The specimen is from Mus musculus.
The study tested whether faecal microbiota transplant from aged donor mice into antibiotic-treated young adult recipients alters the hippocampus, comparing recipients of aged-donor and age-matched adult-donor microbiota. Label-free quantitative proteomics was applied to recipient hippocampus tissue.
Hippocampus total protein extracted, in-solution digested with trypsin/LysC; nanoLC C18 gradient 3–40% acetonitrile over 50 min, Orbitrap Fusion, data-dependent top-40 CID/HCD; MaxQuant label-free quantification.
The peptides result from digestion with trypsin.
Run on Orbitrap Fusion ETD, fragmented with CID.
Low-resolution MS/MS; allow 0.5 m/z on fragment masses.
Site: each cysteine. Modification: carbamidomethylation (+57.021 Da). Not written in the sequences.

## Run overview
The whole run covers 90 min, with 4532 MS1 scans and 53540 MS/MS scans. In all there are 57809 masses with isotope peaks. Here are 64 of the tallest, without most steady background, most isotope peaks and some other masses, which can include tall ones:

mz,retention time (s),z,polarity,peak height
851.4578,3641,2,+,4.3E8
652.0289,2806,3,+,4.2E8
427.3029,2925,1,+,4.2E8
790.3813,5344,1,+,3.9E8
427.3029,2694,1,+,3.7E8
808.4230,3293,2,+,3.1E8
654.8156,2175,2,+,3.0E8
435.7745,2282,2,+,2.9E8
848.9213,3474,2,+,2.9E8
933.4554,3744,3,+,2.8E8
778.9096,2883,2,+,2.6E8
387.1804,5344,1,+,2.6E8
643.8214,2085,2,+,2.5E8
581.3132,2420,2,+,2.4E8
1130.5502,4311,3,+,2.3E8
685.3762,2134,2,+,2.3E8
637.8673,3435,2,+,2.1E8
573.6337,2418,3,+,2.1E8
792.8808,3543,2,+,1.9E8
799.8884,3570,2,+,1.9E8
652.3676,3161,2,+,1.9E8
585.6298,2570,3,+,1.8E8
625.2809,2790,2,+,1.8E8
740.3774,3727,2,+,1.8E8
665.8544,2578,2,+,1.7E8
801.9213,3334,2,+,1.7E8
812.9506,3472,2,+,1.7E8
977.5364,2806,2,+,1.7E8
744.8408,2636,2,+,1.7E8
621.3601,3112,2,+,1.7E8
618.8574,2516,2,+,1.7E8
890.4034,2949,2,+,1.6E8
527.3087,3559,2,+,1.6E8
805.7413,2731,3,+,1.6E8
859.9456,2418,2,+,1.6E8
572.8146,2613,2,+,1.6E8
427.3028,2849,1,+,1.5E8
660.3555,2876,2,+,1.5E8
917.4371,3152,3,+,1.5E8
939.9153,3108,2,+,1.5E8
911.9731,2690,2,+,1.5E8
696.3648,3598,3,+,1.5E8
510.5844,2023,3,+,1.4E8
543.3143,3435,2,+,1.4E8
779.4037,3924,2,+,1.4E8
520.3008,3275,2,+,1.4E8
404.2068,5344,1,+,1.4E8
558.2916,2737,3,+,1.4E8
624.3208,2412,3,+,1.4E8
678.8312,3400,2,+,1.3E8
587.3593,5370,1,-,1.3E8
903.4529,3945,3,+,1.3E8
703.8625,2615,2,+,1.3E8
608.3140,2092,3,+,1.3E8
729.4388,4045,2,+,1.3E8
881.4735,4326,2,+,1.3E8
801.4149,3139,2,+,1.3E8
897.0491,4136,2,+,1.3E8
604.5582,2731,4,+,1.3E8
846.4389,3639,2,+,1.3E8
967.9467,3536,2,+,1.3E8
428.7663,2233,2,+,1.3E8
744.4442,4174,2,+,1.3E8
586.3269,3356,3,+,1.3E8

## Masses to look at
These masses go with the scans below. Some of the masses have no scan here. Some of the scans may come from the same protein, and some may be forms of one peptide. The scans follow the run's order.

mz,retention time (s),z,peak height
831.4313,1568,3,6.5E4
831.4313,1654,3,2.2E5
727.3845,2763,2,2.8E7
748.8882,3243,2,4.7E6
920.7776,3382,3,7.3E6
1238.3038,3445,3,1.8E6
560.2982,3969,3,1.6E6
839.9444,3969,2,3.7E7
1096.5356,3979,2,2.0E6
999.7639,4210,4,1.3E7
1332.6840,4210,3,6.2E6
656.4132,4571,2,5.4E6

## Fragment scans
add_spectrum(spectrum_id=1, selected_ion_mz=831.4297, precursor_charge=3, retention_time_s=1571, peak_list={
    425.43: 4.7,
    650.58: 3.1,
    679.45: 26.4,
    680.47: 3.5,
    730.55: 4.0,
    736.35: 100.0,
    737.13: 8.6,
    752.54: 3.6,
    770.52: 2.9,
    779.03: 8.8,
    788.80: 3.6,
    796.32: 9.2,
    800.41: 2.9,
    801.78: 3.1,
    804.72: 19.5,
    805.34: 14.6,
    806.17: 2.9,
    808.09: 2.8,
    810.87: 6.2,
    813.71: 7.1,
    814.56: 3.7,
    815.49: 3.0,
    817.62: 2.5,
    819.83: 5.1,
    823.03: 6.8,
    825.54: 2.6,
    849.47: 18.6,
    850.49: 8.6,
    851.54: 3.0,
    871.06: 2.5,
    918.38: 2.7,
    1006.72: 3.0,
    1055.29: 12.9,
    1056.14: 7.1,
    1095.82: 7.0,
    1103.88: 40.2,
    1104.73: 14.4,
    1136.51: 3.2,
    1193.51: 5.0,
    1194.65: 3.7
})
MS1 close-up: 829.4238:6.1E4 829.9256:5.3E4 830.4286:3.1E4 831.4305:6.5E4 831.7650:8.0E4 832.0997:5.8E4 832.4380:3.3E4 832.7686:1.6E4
Fragment matches:
mz,ion
752.54,y8
849.47,y9 +P
425.43,y9 2+
650.58,y13 2+
1006.72,y20 2+
1055.29,y21 2+ +P
1103.88,y22 2+ +P
736.35,y22 3+
779.03,y24 3+ +GA
1136.51,b12
1193.51,b13 +G
871.06,b18 2+
850.49,y9 M+1
1194.65,b13 M+1
Possible sequences:
1) ASGAPPGGQQRQ[+0.9840]GPPQKPPGPAGPTR	40%
2) ASGAPPGGQ[+0.9840]QRQGPPQKPPGPAGPTR	20%
3) ASGAPPGGQQ[+0.9840]RQGPPQKPPGPAGPTR	20%
4) none of these	20%
The site of the modification is ambiguous.

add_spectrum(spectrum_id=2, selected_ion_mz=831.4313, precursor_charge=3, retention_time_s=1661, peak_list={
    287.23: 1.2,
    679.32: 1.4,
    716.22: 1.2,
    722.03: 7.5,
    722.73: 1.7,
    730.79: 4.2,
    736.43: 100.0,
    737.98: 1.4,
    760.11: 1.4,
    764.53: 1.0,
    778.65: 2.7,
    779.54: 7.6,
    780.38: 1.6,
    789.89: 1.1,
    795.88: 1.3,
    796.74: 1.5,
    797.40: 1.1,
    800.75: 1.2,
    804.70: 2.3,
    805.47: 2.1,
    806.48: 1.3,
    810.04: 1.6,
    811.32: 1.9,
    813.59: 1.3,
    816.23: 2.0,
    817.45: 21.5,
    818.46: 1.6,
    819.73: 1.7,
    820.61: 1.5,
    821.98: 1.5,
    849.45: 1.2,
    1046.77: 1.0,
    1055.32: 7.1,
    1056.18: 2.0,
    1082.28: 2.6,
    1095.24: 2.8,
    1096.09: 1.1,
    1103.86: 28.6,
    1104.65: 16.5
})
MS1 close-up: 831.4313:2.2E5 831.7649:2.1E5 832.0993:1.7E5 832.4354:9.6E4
Fragment matches:
mz,ion
1055.32,y21 2+
1103.86,y22 2+ +P
736.43,y22 3+
Possible sequences:
1) ASGAPPGGQQRQGPPQ[+0.9840]KPPGPAGPTR	20%
2) ASGAPPGGQQ[+0.9840]RQGPPQKPPGPAGPTR	15%
3) ASGAPPGGQ[+0.9840]QRQGPPQKPPGPAGPTR	15%
4) ASGAPPGGQQRQ[+0.9840]GPPQKPPGPAGPTR	10%
5) none of these	40%
The site of the modification is ambiguous.

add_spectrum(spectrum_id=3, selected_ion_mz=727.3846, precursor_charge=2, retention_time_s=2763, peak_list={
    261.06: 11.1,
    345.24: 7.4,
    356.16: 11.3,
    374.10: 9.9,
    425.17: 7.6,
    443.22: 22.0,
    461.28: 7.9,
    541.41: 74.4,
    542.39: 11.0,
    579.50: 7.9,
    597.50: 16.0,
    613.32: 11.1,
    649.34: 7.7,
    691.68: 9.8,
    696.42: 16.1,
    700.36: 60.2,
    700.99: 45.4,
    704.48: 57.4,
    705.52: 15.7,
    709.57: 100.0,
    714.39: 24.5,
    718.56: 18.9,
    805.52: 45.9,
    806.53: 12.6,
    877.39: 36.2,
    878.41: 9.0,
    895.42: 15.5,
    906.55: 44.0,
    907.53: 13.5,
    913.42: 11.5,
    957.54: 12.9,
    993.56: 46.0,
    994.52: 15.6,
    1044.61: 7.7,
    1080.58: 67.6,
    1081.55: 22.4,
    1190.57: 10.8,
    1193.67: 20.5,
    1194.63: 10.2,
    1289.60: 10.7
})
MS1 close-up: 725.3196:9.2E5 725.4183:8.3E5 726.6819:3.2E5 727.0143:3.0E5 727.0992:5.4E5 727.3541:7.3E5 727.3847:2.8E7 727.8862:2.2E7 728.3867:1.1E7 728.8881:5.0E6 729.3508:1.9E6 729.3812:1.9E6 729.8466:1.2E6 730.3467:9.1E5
Fragment matches:
mz,ion
345.24,y3 +VVK
541.41,y5 +PV
704.48,y6 +Y
805.52,y7 +T
906.55,y8 +T
993.56,y9 +S
1080.58,y10 +S
1193.67,y11 +L
597.50,y11 2+
261.06,b2 +EM
374.10,b3 +L
461.28,b4 +S
649.34,b6 +ST
913.42,b8 +TY
356.16,b3-H2O
443.22,b4-H2O
895.42,b8-H2O
1190.57,b11-H2O
1289.60,b12-H2O
718.56,precursor-H2O 2+
542.39,y5 M+1
705.52,y6 M+1
806.53,y7 M+1
907.53,y8 M+1
994.52,y9 M+1
1081.55,y10 M+1
1194.63,y11 M+1
Possible sequences:
1) EMLSSTTYPVVVK	99%

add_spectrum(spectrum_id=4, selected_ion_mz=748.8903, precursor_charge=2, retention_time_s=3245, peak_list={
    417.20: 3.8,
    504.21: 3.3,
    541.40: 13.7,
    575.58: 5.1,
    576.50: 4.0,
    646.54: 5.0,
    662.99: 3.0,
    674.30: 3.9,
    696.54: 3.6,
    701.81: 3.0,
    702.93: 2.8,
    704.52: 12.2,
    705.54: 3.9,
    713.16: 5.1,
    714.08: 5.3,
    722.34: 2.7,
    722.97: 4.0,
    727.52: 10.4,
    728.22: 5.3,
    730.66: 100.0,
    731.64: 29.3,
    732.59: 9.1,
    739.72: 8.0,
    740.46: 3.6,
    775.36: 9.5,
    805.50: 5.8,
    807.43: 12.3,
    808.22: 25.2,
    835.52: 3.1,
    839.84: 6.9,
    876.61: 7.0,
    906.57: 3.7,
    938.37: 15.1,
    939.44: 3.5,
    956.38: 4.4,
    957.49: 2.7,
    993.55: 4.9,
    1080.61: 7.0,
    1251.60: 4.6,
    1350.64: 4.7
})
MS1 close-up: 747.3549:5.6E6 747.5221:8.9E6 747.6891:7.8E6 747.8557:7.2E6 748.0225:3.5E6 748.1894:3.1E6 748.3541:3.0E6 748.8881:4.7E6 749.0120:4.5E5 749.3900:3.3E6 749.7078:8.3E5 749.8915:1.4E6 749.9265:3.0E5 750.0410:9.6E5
Relative to scan 3, this peptide measures about 43.01 Da heavier. Shared peaks include that scan's y5, y6, y7, y8, y9 and y10. Shifted by that mass: that scan's b3 to 417.20, b4 to 504.21, b8 to 956.38.
Fragment matches:
mz,ion
541.40,y5
704.52,y6 +Y
805.50,y7 +T
906.57,y8 +T
993.55,y9 +S
1080.61,y10 +S
662.99,y12 2+ +ML
417.20,b3 +[+43.0058]-EML
504.21,b4 +S
956.38,b8
1251.60,b11 +PVV
1350.64,b12 +V
674.30,b6-H2O
775.36,b7-H2O
938.37,b8-H2O
705.54,y6 M+1
939.44,b8-H2O M+1
957.49,b8 M+1
Possible sequences:
1) [+43.0058]-EMLSSTTYPVVVK	85%
2) none of these	15%

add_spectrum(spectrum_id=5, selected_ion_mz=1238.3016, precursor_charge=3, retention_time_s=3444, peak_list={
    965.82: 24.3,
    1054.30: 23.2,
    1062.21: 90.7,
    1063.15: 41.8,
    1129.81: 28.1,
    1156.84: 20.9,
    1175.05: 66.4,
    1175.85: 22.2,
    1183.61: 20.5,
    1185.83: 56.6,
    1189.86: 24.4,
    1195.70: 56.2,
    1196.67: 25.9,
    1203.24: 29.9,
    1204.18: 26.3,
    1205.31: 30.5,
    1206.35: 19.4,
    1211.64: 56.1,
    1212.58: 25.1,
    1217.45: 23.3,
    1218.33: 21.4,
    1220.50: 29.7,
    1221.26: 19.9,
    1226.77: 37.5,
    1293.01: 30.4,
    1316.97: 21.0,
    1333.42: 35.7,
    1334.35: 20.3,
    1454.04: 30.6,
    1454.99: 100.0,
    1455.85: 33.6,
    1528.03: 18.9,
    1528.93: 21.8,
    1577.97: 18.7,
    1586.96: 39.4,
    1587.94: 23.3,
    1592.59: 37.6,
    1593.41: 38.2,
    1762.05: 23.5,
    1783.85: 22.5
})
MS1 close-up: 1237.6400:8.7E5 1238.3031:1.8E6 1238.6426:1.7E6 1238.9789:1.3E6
Fragment matches:
mz,ion
965.82,y17 2+
1293.01,y22 2+
1592.59,y27 2+
1062.21,y27 3+
1316.97,b22 2+
1586.96,b27 2+
1156.84,b30 3+ +PVV
1577.97,b27-H2O 2+
1189.86,b31 3+ or y31-H2O 3+
1454.99,y25 2+ or b25 2+
1783.85,b31 2+ or y31-H2O 2+
Possible sequences:
1) KLGTEEFPLIDQTFYPN[+0.9840]HKEMLSSTTYPVVVK	50%
2) KLGTEEFPLIDQ[+0.9840]TFYPNHKEMLSSTTYPVVVK	20%
3) none of these	30%
The site of the modification is ambiguous.

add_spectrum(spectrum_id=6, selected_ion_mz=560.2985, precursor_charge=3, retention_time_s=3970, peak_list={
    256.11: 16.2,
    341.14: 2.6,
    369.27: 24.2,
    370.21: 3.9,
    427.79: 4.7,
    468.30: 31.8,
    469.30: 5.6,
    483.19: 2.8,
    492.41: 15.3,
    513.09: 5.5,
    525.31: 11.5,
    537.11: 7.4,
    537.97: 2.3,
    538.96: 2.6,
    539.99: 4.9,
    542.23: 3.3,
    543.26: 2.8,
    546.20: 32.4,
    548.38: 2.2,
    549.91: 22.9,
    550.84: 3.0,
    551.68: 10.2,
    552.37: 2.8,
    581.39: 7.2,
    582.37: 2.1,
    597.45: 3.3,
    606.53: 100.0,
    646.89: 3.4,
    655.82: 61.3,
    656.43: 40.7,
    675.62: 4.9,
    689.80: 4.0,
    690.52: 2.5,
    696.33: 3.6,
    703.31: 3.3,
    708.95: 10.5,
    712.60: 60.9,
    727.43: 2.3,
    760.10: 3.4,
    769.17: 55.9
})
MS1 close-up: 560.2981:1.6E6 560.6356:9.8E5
Fragment matches:
mz,ion
427.79,y7 2+
492.41,y8 2+ +E
549.91,y9 2+ +D
606.53,y10 2+ +I
655.82,y11 2+ +V
712.60,y12 2+ +L
769.17,y13 2+ +L
256.11,b2 +[+43.0058]-VL
369.27,b3 +L
468.30,b4 +V
581.39,b5 +I
696.33,b6 +D
370.21,b3 M+1
469.30,b4 M+1
582.37,b5 M+1
Possible sequences:
1) [+43.0058]-VLLVIDEPHTDWAK	85%
2) none of these	15%

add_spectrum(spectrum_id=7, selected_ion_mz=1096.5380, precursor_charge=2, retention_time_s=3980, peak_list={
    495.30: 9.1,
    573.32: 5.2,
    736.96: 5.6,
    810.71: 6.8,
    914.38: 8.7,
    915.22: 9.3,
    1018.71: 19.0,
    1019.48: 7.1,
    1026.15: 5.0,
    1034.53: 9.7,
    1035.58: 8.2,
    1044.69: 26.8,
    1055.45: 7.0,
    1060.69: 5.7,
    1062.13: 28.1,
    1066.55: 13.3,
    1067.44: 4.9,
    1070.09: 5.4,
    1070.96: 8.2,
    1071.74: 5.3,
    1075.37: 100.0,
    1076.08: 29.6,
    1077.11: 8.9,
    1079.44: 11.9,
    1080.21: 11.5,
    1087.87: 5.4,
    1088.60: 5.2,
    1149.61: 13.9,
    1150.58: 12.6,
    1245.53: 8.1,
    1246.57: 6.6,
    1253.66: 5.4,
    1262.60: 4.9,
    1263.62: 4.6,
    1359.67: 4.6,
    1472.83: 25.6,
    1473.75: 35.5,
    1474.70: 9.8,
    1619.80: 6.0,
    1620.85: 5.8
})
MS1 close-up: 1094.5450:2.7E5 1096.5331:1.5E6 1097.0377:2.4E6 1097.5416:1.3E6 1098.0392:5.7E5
Fragment matches:
mz,ion
495.30,y4
1034.53,y8
1149.61,y9 +D
1262.60,y10 +I
1472.83,y12 +PL
736.96,y12 2+
1619.80,y13 +F
810.71,y13 2+
1018.71,y17 2+
573.32,b5
1245.53,y10-NH3
1359.67,a12
1150.58,y9 M+1
1246.57,y10-NH3 M+1
1263.62,y10 M+1
1620.85,y13 M+1
Possible sequences:
1) [+43.0058]-LGTEEFPLIDQTFYPNHK	40%
2) none of these	60%

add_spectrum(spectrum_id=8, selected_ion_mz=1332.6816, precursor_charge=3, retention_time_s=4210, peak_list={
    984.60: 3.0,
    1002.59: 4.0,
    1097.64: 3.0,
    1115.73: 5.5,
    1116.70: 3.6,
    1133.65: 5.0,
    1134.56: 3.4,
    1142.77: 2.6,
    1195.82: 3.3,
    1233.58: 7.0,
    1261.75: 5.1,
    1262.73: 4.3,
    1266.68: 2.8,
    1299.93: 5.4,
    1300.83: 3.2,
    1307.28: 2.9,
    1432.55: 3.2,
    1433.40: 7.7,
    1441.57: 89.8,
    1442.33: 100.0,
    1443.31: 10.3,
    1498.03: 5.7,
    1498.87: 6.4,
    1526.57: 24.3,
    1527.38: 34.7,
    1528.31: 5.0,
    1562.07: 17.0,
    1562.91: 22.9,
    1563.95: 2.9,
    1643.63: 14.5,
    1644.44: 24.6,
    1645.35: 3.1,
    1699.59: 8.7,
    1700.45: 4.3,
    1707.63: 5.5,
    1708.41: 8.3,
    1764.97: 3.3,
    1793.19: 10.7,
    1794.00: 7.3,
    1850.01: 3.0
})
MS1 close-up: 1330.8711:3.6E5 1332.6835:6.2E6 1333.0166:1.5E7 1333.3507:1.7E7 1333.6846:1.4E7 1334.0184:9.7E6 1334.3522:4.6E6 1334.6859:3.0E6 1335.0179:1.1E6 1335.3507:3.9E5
Fragment matches:
mz,ion
1133.65,y9
1261.75,y10 +K
1142.77,y18 2+
1441.57,y24 2+
1498.03,y25 2+ +I
1526.57,y26 2+ +G
1562.07,y27 2+ +A
1643.63,y28 2+ +Y
1707.63,y29 2+ +Q
1002.59,b10
1115.73,b11 +I
1850.01,b18
984.60,b10-H2O
1097.64,b11-H2O
1195.82,b12-NH3
1134.56,y9 M+1
1262.73,y10 M+1
Possible sequences:
1) SLVIGLQYAGIPSVNSLHSVYNFCDKPWVFAQMVR	90%

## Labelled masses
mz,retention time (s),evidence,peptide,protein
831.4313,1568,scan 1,ASGAPPGGQQRQ[+0.9840]GPPQKPPGPAGPTR (site uncertain),Syn1
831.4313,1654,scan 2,ASGAPPGGQQRQGPPQ[+0.9840]KPPGPAGPTR (only a guess),"Syn1, if the peptide is right"
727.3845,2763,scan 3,EMLSSTTYPVVVK,Syn1
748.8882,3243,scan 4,[+43.0058]-EMLSSTTYPVVVK,Syn1
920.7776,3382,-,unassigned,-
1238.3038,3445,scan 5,KLGTEEFPLIDQTFYPN[+0.9840]HKEMLSSTTYPVVVK (uncertain),"Syn1, if the peptide is right"
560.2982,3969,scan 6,[+43.0058]-VLLVIDEPHTDWAK,Syn1
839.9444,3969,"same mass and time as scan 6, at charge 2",[+43.0058]-VLLVIDEPHTDWAK,Syn1
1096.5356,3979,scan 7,[+43.0058]-LGTEEFPLIDQTFYPNHK (only a guess),"Syn1, if the peptide is right"
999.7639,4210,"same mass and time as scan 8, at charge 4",SLVIGLQYAGIPSVNSLHSVYNFCDKPWVFAQMVR,Syn1
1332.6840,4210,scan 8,SLVIGLQYAGIPSVNSLHSVYNFCDKPWVFAQMVR,Syn1
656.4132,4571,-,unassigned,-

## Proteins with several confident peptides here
- Scans 1, 3, 4, 6 and 8: 4 peptides of Synapsin-1 (Syn1, O88935). These scans cover residues 115-128, 200-234, 257-269 and 577-602 of its 706 residues. Scans 2, 5 and 7 may belong here too.